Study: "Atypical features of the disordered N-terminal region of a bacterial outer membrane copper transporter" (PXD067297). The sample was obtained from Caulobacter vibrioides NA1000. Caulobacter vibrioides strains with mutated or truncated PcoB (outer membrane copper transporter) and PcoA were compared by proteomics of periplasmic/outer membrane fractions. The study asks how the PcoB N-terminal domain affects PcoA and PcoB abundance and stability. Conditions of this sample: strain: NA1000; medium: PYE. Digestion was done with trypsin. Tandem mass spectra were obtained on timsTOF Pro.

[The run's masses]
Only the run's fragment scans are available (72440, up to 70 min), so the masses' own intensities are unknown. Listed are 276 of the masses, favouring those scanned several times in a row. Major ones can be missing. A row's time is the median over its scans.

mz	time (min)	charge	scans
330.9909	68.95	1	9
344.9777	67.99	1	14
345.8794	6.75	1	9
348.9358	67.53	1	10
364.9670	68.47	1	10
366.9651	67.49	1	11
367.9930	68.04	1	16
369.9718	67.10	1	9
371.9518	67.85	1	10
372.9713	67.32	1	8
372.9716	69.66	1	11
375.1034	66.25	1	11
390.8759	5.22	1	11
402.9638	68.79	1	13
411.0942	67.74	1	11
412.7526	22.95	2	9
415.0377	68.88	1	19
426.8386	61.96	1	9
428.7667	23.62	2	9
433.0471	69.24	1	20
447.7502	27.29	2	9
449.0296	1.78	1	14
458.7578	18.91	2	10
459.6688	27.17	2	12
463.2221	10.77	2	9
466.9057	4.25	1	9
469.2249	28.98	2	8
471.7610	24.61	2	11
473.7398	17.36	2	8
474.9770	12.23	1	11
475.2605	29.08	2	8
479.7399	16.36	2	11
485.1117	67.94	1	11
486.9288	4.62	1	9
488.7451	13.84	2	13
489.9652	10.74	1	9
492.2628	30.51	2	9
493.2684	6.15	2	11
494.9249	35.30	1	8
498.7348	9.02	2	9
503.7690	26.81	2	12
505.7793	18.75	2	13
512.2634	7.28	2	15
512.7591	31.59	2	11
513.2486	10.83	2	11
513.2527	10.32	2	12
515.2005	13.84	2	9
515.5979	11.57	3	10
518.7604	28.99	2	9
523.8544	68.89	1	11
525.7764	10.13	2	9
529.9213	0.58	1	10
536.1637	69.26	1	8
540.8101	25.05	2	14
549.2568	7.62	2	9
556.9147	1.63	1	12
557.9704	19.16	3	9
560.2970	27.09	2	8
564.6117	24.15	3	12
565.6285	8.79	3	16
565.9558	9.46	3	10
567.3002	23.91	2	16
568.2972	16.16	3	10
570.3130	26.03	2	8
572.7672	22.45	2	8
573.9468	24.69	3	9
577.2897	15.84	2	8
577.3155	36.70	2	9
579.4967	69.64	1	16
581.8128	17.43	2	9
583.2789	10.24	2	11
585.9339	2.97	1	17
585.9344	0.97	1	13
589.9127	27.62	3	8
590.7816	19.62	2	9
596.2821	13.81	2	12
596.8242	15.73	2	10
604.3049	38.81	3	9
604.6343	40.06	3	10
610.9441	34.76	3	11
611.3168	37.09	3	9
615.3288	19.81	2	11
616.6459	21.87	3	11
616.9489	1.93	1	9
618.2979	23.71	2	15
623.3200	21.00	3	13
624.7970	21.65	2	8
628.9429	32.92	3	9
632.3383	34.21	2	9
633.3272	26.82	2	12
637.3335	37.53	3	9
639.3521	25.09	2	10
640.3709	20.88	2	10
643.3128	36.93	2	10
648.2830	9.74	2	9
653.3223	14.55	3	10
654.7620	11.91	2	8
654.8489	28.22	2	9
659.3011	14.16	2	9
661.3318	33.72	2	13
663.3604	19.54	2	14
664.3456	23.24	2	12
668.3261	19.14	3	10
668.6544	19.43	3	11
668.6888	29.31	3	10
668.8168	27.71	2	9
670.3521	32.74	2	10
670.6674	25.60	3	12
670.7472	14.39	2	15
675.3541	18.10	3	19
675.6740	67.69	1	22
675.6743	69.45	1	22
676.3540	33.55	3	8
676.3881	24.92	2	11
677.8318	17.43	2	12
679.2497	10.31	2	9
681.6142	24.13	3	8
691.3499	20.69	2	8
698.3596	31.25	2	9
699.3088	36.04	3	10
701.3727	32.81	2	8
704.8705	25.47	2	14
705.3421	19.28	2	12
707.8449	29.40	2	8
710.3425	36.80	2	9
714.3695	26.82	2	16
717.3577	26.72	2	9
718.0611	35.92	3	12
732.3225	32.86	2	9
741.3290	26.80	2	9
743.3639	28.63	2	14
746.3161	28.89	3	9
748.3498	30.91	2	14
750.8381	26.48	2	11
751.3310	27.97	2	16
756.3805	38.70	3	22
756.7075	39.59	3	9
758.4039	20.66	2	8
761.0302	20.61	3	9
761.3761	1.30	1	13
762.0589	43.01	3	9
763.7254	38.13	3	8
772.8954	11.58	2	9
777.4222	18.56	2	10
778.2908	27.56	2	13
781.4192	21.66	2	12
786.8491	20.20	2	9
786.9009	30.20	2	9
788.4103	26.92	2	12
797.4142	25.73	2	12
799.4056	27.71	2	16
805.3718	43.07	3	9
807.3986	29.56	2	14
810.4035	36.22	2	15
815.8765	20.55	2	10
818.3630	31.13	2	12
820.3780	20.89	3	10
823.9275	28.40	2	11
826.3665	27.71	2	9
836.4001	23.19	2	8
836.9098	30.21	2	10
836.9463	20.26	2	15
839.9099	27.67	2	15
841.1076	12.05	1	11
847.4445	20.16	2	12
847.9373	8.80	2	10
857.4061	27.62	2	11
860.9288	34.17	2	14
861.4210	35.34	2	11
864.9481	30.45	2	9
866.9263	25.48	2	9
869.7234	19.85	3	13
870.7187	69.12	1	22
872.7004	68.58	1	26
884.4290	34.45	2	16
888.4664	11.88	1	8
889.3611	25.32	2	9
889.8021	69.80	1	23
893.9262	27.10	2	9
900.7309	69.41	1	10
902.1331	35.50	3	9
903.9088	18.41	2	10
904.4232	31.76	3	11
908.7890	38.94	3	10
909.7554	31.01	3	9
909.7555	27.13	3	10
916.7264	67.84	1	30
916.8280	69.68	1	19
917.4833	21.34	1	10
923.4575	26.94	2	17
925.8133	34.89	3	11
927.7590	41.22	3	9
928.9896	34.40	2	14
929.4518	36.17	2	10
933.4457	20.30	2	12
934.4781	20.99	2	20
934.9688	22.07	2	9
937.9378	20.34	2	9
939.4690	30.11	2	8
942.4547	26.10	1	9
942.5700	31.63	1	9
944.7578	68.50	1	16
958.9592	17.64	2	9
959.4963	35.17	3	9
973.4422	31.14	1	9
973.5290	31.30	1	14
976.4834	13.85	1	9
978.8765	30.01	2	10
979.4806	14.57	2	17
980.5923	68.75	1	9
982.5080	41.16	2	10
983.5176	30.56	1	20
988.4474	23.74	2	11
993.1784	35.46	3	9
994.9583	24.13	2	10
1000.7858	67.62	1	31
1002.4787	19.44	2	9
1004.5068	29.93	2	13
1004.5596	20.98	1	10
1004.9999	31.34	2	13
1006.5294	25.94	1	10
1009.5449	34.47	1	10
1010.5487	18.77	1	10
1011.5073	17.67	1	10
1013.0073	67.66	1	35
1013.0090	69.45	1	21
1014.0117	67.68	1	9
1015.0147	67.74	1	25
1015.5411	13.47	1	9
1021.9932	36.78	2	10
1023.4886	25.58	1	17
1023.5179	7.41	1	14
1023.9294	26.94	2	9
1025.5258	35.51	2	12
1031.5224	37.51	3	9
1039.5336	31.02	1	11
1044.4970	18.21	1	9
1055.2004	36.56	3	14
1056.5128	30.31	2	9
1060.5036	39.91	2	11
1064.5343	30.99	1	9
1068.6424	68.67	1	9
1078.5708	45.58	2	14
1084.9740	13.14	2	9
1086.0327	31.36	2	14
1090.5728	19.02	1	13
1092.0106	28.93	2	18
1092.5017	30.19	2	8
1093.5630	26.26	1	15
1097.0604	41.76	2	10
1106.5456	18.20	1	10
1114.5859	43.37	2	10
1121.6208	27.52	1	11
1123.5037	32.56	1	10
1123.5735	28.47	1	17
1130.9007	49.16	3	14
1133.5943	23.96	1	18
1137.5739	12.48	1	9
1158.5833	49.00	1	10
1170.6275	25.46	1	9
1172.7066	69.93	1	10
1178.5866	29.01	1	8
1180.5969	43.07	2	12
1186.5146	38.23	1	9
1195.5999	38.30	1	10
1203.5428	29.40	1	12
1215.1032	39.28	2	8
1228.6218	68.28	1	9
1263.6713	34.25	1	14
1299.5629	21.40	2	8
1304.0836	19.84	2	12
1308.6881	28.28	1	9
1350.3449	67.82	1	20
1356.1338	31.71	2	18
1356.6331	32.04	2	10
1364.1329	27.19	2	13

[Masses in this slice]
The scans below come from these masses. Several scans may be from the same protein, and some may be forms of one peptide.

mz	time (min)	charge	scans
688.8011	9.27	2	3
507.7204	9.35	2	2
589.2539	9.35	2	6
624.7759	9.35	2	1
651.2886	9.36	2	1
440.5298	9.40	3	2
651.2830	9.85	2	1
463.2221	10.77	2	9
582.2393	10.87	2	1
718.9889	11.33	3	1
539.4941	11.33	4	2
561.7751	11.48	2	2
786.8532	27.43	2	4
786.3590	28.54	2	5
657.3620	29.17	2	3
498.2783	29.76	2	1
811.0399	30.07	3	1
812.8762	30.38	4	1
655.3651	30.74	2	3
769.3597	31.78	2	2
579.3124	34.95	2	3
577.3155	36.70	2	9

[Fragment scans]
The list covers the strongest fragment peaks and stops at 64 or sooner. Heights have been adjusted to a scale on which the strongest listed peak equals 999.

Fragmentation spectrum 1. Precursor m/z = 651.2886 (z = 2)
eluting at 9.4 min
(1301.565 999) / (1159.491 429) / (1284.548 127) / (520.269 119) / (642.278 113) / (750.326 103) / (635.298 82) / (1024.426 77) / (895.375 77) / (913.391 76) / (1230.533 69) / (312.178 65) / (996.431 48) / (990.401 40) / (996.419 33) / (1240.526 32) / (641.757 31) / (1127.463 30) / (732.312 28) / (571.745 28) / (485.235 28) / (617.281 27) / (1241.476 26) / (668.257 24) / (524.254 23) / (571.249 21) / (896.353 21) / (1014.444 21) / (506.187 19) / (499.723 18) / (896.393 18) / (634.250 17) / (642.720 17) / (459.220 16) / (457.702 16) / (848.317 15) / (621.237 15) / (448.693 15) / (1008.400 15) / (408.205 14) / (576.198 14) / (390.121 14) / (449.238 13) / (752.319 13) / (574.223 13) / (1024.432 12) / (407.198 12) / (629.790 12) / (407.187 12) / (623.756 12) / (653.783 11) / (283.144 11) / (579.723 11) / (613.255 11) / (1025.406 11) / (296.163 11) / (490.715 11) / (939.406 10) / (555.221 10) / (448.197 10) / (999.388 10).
Peak labels: no ion series assigned
Matches: no confident match

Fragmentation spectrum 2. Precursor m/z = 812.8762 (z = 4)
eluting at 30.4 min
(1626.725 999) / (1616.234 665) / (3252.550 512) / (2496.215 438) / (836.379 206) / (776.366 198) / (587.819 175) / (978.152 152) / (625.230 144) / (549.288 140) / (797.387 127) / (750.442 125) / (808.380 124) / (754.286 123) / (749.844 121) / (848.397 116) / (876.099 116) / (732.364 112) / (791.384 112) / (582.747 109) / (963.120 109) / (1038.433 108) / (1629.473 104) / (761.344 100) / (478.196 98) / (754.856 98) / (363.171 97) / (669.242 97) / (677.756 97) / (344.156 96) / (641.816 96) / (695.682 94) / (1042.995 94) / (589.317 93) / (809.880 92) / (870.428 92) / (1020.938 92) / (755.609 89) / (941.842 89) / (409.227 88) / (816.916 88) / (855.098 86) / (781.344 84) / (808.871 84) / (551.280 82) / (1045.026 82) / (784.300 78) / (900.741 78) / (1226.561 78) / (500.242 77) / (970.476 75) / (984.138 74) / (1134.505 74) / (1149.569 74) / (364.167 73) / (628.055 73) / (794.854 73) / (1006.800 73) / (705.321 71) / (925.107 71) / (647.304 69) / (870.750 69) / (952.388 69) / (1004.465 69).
Peak labels: [(549.288, "y5"), (836.379, "y8 +TAD"), (587.819, "y11++ +PIK"), (848.397, "y16++"), (1042.995, "y20++"), (695.682, "y20+++"), (1149.569, "y22++ +NV"), (2496.215, "y24 +PT"), (363.171, "b3 +FSQ"), (478.196, "b4 +D"), (625.230, "b5 +M(+15.99)"), (900.741, "b25+++"), (1134.505, "b21-NH3++"), (808.380, "precursor-H2O++++")]
Matches:
  FSQDM(+15.99)QPTNVFGGKDGYGEPIKTADGGIM(+15.99)R - 90%

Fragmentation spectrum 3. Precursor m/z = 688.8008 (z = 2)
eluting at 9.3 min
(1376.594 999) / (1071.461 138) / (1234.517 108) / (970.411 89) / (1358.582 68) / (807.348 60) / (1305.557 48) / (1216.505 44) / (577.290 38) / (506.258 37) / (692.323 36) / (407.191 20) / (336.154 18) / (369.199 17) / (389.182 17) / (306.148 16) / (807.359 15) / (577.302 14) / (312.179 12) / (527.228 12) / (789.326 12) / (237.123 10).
Peak labels: [(369.199, "y2 +H(+57.02)R"), (506.258, "y3 +H"), (577.290, "y4 +A"), (692.323, "y5 +D"), (807.348, "y6 +D"), (970.411, "y7 +Y"), (1071.461, "y8 +T"), (1234.517, "y9 +Y"), (1305.557, "y10 +A"), (306.148, "b3 +AAY"), (407.191, "b4 +T"), (789.326, "y6-H2O"), (527.228, "y8-H2O++"), (1216.505, "y9-H2O"), (389.182, "b4-H2O"), (1376.594, "precursor"), (336.154, "AYT internal")]
Matches:
  AAYTYDDAHH(+57.02)R - 40%
  AAYTYDDAH(+57.02)HR - 30%

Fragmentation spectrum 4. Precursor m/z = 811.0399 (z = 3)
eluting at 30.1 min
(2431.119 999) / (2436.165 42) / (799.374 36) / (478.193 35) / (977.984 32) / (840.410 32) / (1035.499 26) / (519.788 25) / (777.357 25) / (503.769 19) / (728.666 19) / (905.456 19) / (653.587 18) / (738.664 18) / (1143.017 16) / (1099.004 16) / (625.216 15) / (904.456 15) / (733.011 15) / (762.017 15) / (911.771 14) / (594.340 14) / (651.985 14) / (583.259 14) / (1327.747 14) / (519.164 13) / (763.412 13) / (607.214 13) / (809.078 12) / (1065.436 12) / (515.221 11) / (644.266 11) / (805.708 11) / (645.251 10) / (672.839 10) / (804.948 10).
Peak labels: [(763.412, "y7"), (503.769, "y9++ +KD"), (1099.004, "y20++"), (733.011, "y20+++"), (478.193, "b4"), (625.216, "b5 +M(+15.99)"), (1065.436, "b9"), (777.357, "b14++"), (1143.017, "b21++"), (607.214, "b5-H2O"), (2431.119, "precursor")]
Matches:
  FSQDM(+15.99)QPTNVFGGKDGYGEPIK - 90%

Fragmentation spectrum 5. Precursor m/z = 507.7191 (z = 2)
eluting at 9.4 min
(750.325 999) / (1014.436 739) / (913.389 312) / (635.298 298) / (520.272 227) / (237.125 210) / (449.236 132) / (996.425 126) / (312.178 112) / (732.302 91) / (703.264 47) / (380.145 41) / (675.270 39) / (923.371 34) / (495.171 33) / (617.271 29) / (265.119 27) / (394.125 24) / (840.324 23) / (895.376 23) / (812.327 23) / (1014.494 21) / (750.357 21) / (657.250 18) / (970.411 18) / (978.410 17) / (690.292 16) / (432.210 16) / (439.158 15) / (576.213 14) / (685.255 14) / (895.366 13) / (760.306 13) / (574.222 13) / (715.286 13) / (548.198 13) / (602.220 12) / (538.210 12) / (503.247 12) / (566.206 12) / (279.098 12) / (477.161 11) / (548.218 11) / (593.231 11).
Peak labels: [(312.178, "y2 +HR"), (449.236, "y3 +H"), (520.272, "y4 +A"), (635.298, "y5 +D"), (750.325, "y6 +D"), (913.389, "y7 +Y"), (265.119, "b2 +TY"), (380.145, "b3 +D"), (495.171, "b4 +D"), (566.206, "b5 +A"), (703.264, "b6 +H"), (840.324, "b7 +H"), (432.210, "y3-NH3"), (503.247, "y4-NH3"), (895.376, "y7-H2O"), (477.161, "b4-H2O"), (548.198, "b5-H2O"), (685.255, "b6-H2O"), (237.125, "a2"), (538.210, "a5"), (675.270, "a6"), (812.327, "a7"), (1014.436, "precursor"), (279.098, "YD internal"), (394.125, "YDD internal"), (439.158, "DDAH internal")]
Matches:
  TYDDAHHR - 99%

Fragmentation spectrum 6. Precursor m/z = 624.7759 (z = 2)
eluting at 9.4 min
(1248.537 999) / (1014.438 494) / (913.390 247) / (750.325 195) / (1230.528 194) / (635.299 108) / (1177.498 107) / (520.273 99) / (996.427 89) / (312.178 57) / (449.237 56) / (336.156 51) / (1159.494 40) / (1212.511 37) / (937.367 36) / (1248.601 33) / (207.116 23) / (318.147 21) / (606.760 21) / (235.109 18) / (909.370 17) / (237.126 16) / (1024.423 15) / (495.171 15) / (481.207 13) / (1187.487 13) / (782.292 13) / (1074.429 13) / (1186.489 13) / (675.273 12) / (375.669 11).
Against scan 5, this peptide measures about 234.11 Da heavier. The peaks in common include that scan's y2, y3, y4, y5, y6 and y7. Shifted by that mass: scan 5's b6 to 937.367 (b8 here), b7 to 1074.429 (b9 here).
Peak labels: [(312.178, "y2 +HR"), (449.237, "y3 +H"), (520.273, "y4 +A"), (635.299, "y5 +D"), (750.325, "y6 +D"), (375.669, "y6++"), (913.390, "y7 +Y"), (1014.438, "y8 +T"), (1177.498, "y9 +Y"), (235.109, "b2 +AY"), (336.156, "b3 +T"), (937.367, "b8"), (1074.429, "b9 +H"), (996.427, "y8-H2O"), (1159.494, "y9-H2O"), (318.147, "b3-H2O"), (481.207, "b4-H2O"), (782.292, "b7-H2O"), (207.116, "a2"), (909.370, "a8"), (1248.537, "precursor"), (495.171, "TYDD internal")]
Matches:
  AYTYDDAHHR - 99%

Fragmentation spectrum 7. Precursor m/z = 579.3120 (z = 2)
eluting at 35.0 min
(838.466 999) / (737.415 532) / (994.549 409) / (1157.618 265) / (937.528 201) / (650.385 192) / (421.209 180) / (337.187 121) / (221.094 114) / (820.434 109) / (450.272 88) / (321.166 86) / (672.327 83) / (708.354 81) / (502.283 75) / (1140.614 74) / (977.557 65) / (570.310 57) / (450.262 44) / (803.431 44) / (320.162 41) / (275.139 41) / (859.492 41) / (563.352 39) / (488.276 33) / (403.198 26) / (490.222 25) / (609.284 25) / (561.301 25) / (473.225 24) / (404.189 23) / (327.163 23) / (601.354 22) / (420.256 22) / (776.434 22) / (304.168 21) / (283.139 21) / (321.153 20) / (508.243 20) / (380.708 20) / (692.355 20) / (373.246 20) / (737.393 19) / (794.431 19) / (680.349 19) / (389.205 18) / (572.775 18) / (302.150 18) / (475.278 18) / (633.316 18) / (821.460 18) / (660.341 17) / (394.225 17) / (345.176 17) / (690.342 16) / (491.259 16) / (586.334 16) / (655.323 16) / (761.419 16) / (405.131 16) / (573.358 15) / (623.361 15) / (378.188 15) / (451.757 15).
Peak labels: [(337.187, "y2 +W(+3.99)K"), (450.272, "y3 +I"), (563.352, "y4 +L"), (650.385, "y5 +S"), (737.415, "y6 +S"), (838.466, "y7 +T"), (937.528, "y8 +V"), (994.549, "y9 +G"), (221.094, "b2 +YG"), (320.162, "b3 +V"), (421.209, "b4 +T"), (508.243, "b5 +S"), (708.354, "b7 +SL"), (302.150, "b3-H2O"), (403.198, "b4-H2O"), (490.222, "b5-H2O"), (690.342, "b7-H2O"), (803.431, "b8-H2O"), (570.310, "precursor-H2O++"), (1157.618, "precursor"), (304.168, "IW(+3.99) internal"), (345.176, "GVTS internal"), (389.205, "TSSL internal")]
Matches:
  YGVTSSLIW(+3.99)K - 90%

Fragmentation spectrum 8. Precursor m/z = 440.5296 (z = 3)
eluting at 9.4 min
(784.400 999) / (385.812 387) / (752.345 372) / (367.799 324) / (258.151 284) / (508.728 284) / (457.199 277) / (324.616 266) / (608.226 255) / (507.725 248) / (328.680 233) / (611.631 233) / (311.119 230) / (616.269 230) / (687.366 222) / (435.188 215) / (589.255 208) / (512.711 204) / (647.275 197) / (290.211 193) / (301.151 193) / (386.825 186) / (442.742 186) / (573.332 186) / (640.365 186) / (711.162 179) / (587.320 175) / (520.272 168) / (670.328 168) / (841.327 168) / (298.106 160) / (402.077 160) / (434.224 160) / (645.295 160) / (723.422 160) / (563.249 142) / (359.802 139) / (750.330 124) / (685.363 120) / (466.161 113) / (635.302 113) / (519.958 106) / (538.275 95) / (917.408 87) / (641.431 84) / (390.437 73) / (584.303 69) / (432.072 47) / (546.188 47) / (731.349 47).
Against scan 6, this peptide measures about 71.03 Da heavier. Recurring here: that scan's y4, y5 and y6.
Peak labels: [(520.272, "y4"), (635.302, "y5 +D"), (750.330, "y6 +D"), (457.199, "y7++ +Y"), (507.725, "y8++ +T"), (589.255, "y9++ +Y")]
Matches:
  AAYTYDDAHHR - 90%

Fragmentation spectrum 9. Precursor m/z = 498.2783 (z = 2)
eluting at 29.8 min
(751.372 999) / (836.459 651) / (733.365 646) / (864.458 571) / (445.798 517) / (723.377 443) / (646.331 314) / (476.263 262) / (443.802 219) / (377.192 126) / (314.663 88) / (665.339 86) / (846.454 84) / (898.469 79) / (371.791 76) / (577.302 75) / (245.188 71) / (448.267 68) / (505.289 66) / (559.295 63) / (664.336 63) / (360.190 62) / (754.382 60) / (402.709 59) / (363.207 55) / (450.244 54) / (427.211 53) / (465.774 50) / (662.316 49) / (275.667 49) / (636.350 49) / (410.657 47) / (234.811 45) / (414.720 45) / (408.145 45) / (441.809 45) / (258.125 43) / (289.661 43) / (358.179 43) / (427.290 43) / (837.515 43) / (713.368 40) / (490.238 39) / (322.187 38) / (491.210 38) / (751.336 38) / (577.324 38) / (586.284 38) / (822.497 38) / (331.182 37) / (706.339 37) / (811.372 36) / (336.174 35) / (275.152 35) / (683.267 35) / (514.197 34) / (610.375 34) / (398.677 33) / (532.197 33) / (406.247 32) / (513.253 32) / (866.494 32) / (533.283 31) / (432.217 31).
Peak labels: [(245.188, "y2 +LI"), (377.192, "b3 +RYG"), (476.263, "b4 +V"), (577.302, "b5 +T"), (664.336, "b6 +S"), (751.372, "b7 +S"), (864.458, "b8 +L"), (559.295, "b5-H2O"), (646.331, "b6-H2O"), (733.365, "b7-H2O"), (846.454, "b8-H2O"), (448.267, "a4"), (636.350, "a6"), (723.377, "a7"), (836.459, "a8")]
Matches:
  RYGVTSSLI - 99%

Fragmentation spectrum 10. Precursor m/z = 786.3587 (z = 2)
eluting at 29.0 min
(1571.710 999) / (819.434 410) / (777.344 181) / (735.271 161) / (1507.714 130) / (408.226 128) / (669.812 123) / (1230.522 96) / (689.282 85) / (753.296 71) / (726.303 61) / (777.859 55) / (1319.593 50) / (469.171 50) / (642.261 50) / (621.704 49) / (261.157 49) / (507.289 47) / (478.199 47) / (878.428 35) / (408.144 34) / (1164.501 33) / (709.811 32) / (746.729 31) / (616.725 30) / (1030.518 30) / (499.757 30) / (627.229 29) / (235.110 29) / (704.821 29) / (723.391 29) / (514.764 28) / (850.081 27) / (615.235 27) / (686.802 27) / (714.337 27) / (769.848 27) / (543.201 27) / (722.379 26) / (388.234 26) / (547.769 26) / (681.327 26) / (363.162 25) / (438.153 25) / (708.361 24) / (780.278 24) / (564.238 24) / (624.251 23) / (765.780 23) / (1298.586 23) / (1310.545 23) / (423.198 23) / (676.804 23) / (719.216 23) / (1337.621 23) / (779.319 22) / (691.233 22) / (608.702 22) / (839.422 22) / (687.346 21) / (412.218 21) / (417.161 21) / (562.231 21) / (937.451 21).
Compared with scan 2, the neutral mass is about 1676.77 Da lighter. Recurring here: scan 2's b3 and b4. Shifted by that mass: that scan's y24 to 819.434 (y8 here).
Peak labels: [(261.157, "y3 +GGK"), (408.226, "y4 +F"), (507.289, "y5 +V"), (722.379, "y7 +TN"), (819.434, "y8 +P"), (547.769, "y10++ +M(+15.99)Q"), (1337.621, "y12 +QD"), (235.110, "b2 +FS"), (363.162, "b3 +Q"), (478.199, "b4 +D"), (753.296, "b6 +M(+15.99)Q"), (1164.501, "b10"), (1319.593, "y12-H2O"), (735.271, "b6-H2O"), (777.344, "precursor-H2O++"), (777.859, "precursor-NH3++"), (412.218, "PTNV internal")]
Matches:
  FSQDM(+15.99)QPTNVFGGK - 99%

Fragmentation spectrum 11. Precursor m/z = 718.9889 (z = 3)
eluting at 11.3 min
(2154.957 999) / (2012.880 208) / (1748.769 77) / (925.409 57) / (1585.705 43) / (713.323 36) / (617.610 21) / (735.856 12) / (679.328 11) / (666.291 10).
Peak labels: [(1585.705, "y13"), (1748.769, "y14 +Y"), (925.409, "y15++ +T"), (2012.880, "y16 +Y"), (2154.957, "precursor")]
Matches:
  AAYTYDDAHHRQTGEYTR - 90%

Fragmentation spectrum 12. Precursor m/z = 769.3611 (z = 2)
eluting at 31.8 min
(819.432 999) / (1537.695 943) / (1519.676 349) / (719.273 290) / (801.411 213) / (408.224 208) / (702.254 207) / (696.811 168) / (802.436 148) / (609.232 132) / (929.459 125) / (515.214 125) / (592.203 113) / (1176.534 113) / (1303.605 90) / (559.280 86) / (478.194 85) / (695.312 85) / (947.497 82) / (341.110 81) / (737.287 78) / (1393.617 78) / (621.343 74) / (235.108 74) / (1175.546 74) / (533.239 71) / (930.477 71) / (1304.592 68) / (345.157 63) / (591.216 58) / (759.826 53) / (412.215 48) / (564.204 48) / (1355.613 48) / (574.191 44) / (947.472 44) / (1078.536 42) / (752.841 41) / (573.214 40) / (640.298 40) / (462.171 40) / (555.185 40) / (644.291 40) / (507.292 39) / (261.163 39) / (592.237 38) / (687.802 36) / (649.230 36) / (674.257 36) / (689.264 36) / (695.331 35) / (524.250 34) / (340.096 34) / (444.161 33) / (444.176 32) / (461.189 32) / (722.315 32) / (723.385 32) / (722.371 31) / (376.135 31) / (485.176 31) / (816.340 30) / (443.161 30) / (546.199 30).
Relative to scan 10, this peptide measures about 34.00 Da lighter. Shared peaks include that scan's b2, y4, y5, y7 and y8. Moved by the same mass: that scan's y12 to 1303.605.
Peak labels: [(408.224, "y4"), (507.292, "y5 +V"), (621.343, "y6 +N"), (722.371, "y7 +T"), (819.432, "y8 +P"), (947.497, "y9 +Q"), (1078.536, "y10 +M"), (1175.546, "y11 +D(-18.01)"), (1303.605, "y12 +Q"), (235.108, "b2 +FS"), (591.216, "b5 +QD(-18.01)M"), (719.273, "b6 +Q"), (816.340, "b7 +P"), (801.411, "y8-H2O"), (930.477, "y9-NH3"), (345.157, "b3-H2O"), (443.161, "b4-NH3"), (573.214, "b5-H2O"), (574.191, "b5-NH3"), (702.254, "b6-NH3"), (412.215, "PTNV internal")]
Matches:
  FSQD(-18.01)MQPTNVFGGK - 85%

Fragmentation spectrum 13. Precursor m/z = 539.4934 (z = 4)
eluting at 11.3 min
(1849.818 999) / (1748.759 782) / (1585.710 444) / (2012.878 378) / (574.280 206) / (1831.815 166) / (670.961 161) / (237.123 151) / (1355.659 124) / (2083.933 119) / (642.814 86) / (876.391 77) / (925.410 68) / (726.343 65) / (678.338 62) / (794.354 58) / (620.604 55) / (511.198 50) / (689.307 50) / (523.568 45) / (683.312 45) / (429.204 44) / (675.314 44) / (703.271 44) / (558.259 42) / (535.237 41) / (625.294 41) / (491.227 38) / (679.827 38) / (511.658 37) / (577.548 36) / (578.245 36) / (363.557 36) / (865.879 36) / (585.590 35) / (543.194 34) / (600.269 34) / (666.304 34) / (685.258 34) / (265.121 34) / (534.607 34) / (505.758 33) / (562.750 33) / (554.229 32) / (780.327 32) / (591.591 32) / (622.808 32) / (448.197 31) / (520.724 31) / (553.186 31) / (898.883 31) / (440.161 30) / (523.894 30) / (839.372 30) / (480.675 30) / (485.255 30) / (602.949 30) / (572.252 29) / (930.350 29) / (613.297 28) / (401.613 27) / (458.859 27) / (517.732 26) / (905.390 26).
The same neutral mass as scan 11, at another charge and at about the same time. The peaks in common include scan 11's y13, y14, y15++ and y16.
Peak labels: [(625.294, "y5"), (726.343, "y6 +T"), (505.758, "y8++ +RQ"), (574.280, "y9++ +H"), (642.814, "y10++ +H"), (1355.659, "y11 +A"), (678.338, "y11++"), (1585.710, "y13 +DD"), (1748.759, "y14 +Y"), (1849.818, "y15 +T"), (925.410, "y15++"), (2012.878, "y16 +Y"), (2083.933, "y17 +A"), (794.354, "b14++"), (865.879, "y14-H2O++"), (1831.815, "y15-H2O"), (535.237, "precursor-NH3++++")]
Matches:
  AAYTYDDAHHRQTGEYTR - 99%

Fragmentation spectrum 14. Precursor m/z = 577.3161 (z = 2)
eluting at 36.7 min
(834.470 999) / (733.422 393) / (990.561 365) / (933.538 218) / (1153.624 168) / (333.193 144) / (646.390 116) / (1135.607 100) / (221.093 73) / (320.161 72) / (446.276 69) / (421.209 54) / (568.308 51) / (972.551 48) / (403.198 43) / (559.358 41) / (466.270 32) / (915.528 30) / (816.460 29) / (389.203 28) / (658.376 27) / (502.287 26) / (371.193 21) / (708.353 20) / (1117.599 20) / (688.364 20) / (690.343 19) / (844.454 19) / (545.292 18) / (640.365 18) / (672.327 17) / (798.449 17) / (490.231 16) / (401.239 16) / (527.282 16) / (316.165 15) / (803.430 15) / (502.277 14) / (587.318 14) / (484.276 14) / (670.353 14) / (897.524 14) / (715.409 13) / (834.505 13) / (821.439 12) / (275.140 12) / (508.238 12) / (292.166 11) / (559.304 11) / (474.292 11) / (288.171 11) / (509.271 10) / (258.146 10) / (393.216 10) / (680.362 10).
Against scan 7, this peptide measures about 3.99 Da lighter. Shared peaks include scan 7's b2, b3, b4, b5 and b7. Shifted by that mass: that scan's y2 to 333.193, y3 to 446.276, y4 to 559.358, y5 to 646.390, y6 to 733.422.
Peak labels: [(333.193, "y2 +WK"), (446.276, "y3 +I"), (559.358, "y4 +L"), (646.390, "y5 +S"), (733.422, "y6 +S"), (834.470, "y7 +T"), (933.538, "y8 +V"), (990.561, "y9 +G"), (221.093, "b2 +YG"), (320.161, "b3 +V"), (421.209, "b4 +T"), (508.238, "b5 +S"), (708.353, "b7 +SL"), (821.439, "b8 +I"), (316.165, "y2-NH3"), (715.409, "y6-H2O"), (816.460, "y7-H2O"), (915.528, "y8-H2O"), (972.551, "y9-H2O"), (403.198, "b4-H2O"), (490.231, "b5-H2O"), (690.343, "b7-H2O"), (803.430, "b8-H2O"), (292.166, "a3"), (393.216, "a4"), (680.362, "a7"), (568.308, "precursor-H2O++"), (1153.624, "precursor"), (258.146, "GVT internal"), (389.203, "TSSL internal"), (401.239, "SSLI internal")]
Matches:
  YGVTSSLIWK - 99%

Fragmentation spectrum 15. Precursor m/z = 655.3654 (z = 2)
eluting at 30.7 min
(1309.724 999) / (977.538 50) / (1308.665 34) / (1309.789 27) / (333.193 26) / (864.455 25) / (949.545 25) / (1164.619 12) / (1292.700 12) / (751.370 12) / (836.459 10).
Compared with scan 14, the neutral mass is about 156.10 Da heavier. Shared peaks include scan 14's y2. Moved by the same mass: that scan's b7 to 864.455 (b8 here), b8 to 977.538 (b9 here).
Peak labels: [(333.193, "y2 +WK"), (751.370, "b7"), (864.455, "b8 +L"), (977.538, "b9 +I"), (836.459, "a8"), (949.545, "a9"), (1309.724, "precursor")]
Matches:
  RYGVTSSLIWK - 90%

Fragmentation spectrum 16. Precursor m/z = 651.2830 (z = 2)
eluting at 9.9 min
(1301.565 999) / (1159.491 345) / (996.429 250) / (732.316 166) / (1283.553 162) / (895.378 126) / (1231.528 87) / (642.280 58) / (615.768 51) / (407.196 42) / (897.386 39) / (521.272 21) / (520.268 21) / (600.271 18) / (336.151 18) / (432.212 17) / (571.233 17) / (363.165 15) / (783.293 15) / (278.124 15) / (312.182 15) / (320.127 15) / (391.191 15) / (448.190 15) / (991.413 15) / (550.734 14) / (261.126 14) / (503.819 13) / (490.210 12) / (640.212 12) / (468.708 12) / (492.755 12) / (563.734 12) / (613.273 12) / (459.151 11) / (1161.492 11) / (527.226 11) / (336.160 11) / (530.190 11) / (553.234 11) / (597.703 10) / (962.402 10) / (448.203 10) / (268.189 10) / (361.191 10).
Compared with scan 8, the neutral mass is about 18.02 Da lighter. Recurring here: that scan's y4. Moved by the same mass, divided by the ion's charge: scan 8's y6 to 732.316, y7++ to 448.190.
Peak labels: [(312.182, "y2 +HR"), (520.268, "y4 +AH"), (732.316, "y6 +DD(-18.01)"), (895.378, "y7 +Y"), (448.190, "y7++"), (996.429, "y8 +T"), (1159.491, "y9 +Y"), (615.768, "y10++ +A"), (407.196, "b4"), (432.212, "y3-NH3"), (600.271, "y5-NH3"), (490.210, "y8-NH3++"), (642.280, "precursor-H2O++"), (1301.565, "precursor")]
Matches:
  AAYTYDD(-18.01)AHHR - 60%
  AAYTYD(-18.01)DAHHR - 25%

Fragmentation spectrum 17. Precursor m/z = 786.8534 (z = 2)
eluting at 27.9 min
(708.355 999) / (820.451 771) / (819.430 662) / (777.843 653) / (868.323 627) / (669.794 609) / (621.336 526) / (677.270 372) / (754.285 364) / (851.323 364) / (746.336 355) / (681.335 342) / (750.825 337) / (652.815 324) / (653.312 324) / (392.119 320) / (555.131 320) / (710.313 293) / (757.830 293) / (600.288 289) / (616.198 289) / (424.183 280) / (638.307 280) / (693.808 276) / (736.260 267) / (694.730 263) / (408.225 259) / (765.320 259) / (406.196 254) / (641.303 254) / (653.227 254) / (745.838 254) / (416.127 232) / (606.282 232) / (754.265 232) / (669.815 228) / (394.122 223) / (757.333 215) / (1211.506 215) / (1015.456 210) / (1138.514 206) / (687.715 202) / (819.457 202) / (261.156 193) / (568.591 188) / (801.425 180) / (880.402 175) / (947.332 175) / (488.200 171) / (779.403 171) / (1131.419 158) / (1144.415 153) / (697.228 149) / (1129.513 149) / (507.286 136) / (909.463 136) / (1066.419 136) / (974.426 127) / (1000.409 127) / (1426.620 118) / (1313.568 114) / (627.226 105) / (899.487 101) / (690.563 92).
Against scan 10, this peptide measures about 0.99 Da heavier. The peaks in common include that scan's y3, y4, y5 and y8.
Peak labels: [(261.156, "y3 +GGK"), (408.225, "y4 +F"), (507.286, "y5 +V"), (621.336, "y6 +N"), (819.430, "y8 +PT"), (669.794, "y12++"), (754.265, "b6"), (851.323, "b7 +P"), (1066.419, "b9 +TN"), (1426.620, "b13"), (801.425, "y8-H2O"), (736.260, "b6-H2O"), (777.843, "precursor-H2O++")]
Matches:
  FSQDM(+15.99)Q(+0.98)PTNVFGGK - 60%
  FSQ(+0.98)DM(+15.99)QPTNVFGGK - 40%

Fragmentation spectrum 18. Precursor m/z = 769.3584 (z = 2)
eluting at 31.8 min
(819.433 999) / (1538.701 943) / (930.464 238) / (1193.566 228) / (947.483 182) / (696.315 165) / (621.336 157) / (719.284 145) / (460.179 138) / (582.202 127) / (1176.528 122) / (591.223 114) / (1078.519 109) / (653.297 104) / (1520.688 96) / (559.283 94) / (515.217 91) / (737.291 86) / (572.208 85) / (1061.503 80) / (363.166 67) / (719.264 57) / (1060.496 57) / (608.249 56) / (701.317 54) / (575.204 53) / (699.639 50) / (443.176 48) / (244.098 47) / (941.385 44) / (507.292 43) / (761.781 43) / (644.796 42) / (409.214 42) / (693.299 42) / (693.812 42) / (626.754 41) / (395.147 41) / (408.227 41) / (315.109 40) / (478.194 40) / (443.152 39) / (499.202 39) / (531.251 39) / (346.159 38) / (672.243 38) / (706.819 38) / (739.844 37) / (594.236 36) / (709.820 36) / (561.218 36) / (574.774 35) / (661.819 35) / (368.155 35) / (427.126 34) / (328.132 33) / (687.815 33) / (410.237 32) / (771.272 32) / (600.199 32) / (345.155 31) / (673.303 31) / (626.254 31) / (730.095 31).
Same precursor as scan 12 and at about the same time. A modification may sit on another residue here, which would move the fragments between the two sites. Recurring here: scan 12's b5, b6, y4, y5, y6, y8, y9 and y10.
Peak labels: [(408.227, "y4"), (507.292, "y5 +V"), (621.336, "y6 +N"), (819.433, "y8 +PT"), (947.483, "y9 +Q"), (1078.519, "y10 +M"), (1193.566, "y11 +D"), (345.155, "b3 +FS(-18.01)Q"), (460.179, "b4 +D"), (591.223, "b5 +M"), (719.284, "b6 +Q"), (930.464, "y9-NH3"), (1061.503, "y10-NH3"), (531.251, "y10-NH3++"), (1176.528, "y11-NH3"), (328.132, "b3-NH3"), (443.152, "b4-NH3"), (559.283, "PTNVF internal")]
Matches:
  FS(-18.01)QDMQPTNVFGGK - 75%
  FSQD(-18.01)MQPTNVFGGK - 10%

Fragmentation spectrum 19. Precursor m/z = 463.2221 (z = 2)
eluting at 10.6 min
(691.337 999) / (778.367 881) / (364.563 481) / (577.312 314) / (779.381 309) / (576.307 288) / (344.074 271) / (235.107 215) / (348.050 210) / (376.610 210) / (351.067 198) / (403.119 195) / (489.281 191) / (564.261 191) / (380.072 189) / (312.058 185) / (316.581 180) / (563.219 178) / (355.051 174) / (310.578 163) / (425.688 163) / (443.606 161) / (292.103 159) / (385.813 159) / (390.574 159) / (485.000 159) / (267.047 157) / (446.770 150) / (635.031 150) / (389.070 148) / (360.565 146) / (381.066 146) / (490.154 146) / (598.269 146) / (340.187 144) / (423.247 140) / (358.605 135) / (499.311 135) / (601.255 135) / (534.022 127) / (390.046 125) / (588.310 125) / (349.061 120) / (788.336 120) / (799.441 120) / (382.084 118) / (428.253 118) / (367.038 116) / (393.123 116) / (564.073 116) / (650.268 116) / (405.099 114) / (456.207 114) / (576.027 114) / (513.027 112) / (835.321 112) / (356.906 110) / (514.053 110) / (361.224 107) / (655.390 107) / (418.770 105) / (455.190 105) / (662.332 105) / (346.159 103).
Peak labels: [(361.224, "y3 +SVR"), (489.281, "y4 +Q"), (576.307, "y5 +S"), (691.337, "y6 +D"), (778.367, "y7 +S"), (235.107, "b2 +FS")]
Matches:
  FSDSQSVR - 99%

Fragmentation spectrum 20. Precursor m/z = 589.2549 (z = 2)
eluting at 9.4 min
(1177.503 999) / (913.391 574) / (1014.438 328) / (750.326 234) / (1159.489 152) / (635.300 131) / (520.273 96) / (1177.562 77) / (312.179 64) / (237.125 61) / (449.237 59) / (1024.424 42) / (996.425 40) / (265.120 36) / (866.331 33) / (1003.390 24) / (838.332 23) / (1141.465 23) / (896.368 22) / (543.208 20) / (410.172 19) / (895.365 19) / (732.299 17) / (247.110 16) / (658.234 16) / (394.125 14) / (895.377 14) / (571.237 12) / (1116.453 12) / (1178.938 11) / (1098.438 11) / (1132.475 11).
Relative to scan 6, the neutral mass is about 71.04 Da lighter. The peaks in common include that scan's y2, y3, y4, y5, y6, y7 and y8. Shifted by that mass: that scan's b3 to 265.120 (b2 here), b8 to 866.331 (b7 here), b9 to 1003.390 (b8 here).
Peak labels: [(312.179, "y2 +HR"), (449.237, "y3 +H"), (520.273, "y4 +A"), (635.300, "y5 +D"), (750.326, "y6 +D"), (913.391, "y7 +Y"), (1014.438, "y8 +T"), (265.120, "b2 +YT"), (543.208, "b4 +YD"), (658.234, "b5 +D"), (866.331, "b7 +AH"), (1003.390, "b8 +H"), (895.377, "y7-H2O"), (896.368, "y7-NH3"), (996.425, "y8-H2O"), (247.110, "b2-H2O"), (410.172, "b3-H2O"), (237.125, "a2"), (838.332, "a7"), (1177.503, "precursor"), (394.125, "YDD internal")]
Matches:
  YTYDDAHHR - 99%

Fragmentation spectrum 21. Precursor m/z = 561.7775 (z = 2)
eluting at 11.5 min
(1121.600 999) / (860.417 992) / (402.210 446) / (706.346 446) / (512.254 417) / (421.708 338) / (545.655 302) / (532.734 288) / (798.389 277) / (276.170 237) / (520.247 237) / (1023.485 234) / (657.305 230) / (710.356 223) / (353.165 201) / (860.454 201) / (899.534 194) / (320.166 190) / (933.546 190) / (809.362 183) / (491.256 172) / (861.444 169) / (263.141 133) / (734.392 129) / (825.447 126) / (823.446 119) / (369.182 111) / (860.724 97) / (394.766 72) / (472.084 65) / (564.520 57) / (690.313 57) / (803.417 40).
Peak labels: [(276.170, "y2 +TR"), (491.256, "y4 +TN"), (706.346, "y6 +NT"), (803.417, "y7 +P"), (402.210, "y7++"), (860.417, "y8 +G"), (1023.485, "y9 +Y"), (512.254, "y9++"), (263.141, "b2 +VY"), (320.166, "b3 +G"), (421.708, "y8-H2O++")]
Matches:
  VYGPNTTNTR - 99%

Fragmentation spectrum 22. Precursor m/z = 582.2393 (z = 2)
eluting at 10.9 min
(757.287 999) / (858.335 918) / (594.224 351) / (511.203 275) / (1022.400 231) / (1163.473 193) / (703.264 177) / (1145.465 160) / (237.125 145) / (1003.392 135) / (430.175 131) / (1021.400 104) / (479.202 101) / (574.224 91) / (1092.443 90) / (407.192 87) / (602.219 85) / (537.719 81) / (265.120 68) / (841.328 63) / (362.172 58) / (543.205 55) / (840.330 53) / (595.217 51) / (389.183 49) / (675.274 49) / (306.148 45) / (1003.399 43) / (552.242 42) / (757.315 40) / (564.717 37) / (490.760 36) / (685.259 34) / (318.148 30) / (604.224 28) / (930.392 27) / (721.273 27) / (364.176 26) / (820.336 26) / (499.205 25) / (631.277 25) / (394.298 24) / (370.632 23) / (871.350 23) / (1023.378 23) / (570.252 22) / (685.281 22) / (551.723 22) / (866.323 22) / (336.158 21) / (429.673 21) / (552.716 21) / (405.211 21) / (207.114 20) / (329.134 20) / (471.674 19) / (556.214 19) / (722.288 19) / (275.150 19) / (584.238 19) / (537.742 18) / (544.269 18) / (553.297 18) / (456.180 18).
Compared with scan 8, this peptide measures about 156.10 Da lighter. Moved by the same mass, divided by the ion's charge: scan 8's y4 to 364.176 (y3 here), y5 to 479.202 (y4 here), y6 to 594.224 (y5 here), y8++ to 429.673 (y7++ here), y9++ to 511.203 (y8++ here).
Peak labels: [(364.176, "y3 +AHH"), (479.202, "y4 +D"), (594.224, "y5 +D"), (757.287, "y6 +Y"), (858.335, "y7 +T"), (429.673, "y7++"), (1021.400, "y8 +Y"), (511.203, "y8++"), (1092.443, "y9 +A"), (306.148, "b3 +AAY"), (407.192, "b4 +T"), (570.252, "b5 +Y"), (685.281, "b6 +D"), (871.350, "b8 +DA"), (840.330, "y7-H2O"), (1003.392, "y8-H2O"), (537.719, "y9-H2O++"), (389.183, "b4-H2O"), (552.242, "b5-H2O"), (1163.473, "precursor"), (237.125, "YT-CO internal"), (265.120, "YT internal"), (543.205, "YTYD internal")]
Matches:
  AAYTYDDAHH - 99%

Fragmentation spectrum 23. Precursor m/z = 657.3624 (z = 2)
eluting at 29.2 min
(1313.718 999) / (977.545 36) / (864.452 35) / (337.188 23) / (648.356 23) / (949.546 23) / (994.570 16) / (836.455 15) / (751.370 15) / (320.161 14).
Peak labels: [(337.188, "y2 +W(+3.99)K"), (994.570, "y9"), (751.370, "b7"), (864.452, "b8 +L"), (977.545, "b9 +I"), (320.161, "y2-NH3"), (949.546, "a9"), (648.356, "precursor-H2O++"), (1313.718, "precursor")]
Matches:
  RYGVTSSLIW(+3.99)K - 40%

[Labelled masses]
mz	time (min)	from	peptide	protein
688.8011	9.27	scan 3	AAYTYDDAHH(+57.02)R (only a guess)	TonB-dependent receptor (A0A0H3C4Q2), if the peptide is right
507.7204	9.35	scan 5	TYDDAHHR	TonB-dependent receptor (A0A0H3C4Q2)
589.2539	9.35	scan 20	YTYDDAHHR	TonB-dependent receptor (A0A0H3C4Q2)
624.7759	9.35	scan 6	AYTYDDAHHR	TonB-dependent receptor (A0A0H3C4Q2)
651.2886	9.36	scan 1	unassigned	-
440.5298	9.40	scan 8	AAYTYDDAHHR	TonB-dependent receptor (A0A0H3C4Q2)
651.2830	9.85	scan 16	AAYTYDD(-18.01)AHHR (site uncertain)	TonB-dependent receptor (A0A0H3C4Q2)
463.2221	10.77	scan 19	FSDSQSVR	TonB-dependent receptor (A0A0H3C4Q2)
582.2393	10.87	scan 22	AAYTYDDAHH	TonB-dependent receptor (A0A0H3C4Q2)
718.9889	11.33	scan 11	AAYTYDDAHHRQTGEYTR	TonB-dependent receptor (A0A0H3C4Q2)
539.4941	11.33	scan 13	AAYTYDDAHHRQTGEYTR	TonB-dependent receptor (A0A0H3C4Q2)
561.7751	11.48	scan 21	VYGPNTTNTR	TonB-dependent receptor (A0A0H3C4Q2)
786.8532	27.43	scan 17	FSQDM(+15.99)Q(+0.98)PTNVFGGK (site uncertain)	TonB-dependent receptor (A0A0H3C4Q2)
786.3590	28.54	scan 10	FSQDM(+15.99)QPTNVFGGK	TonB-dependent receptor (A0A0H3C4Q2)
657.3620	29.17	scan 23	RYGVTSSLIW(+3.99)K (only a guess)	TonB-dependent receptor (A0A0H3C4Q2), if the peptide is right
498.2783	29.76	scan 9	RYGVTSSLI	TonB-dependent receptor (A0A0H3C4Q2)
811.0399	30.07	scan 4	FSQDM(+15.99)QPTNVFGGKDGYGEPIK	TonB-dependent receptor (A0A0H3C4Q2)
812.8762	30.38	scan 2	FSQDM(+15.99)QPTNVFGGKDGYGEPIKTADGGIM(+15.99)R	TonB-dependent receptor (A0A0H3C4Q2)
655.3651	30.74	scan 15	RYGVTSSLIWK	TonB-dependent receptor (A0A0H3C4Q2)
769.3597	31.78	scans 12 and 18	FSQD(-18.01)MQPTNVFGGK	TonB-dependent receptor (A0A0H3C4Q2)
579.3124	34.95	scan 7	YGVTSSLIW(+3.99)K	TonB-dependent receptor (A0A0H3C4Q2)
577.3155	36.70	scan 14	YGVTSSLIWK	TonB-dependent receptor (A0A0H3C4Q2)

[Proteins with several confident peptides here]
- Scans 2, 4, 5, 6, 7, 8, 9, 10, 11, 12, 13, 14, 15, 16, 17, 18, 19, 20, 21 and 22: 14 peptides of TonB-dependent receptor (CCNA_00210, A0A0H3C4Q2). These scans cover residues 378-454 of its 803 residues. Scans 3 and 23 may belong here too.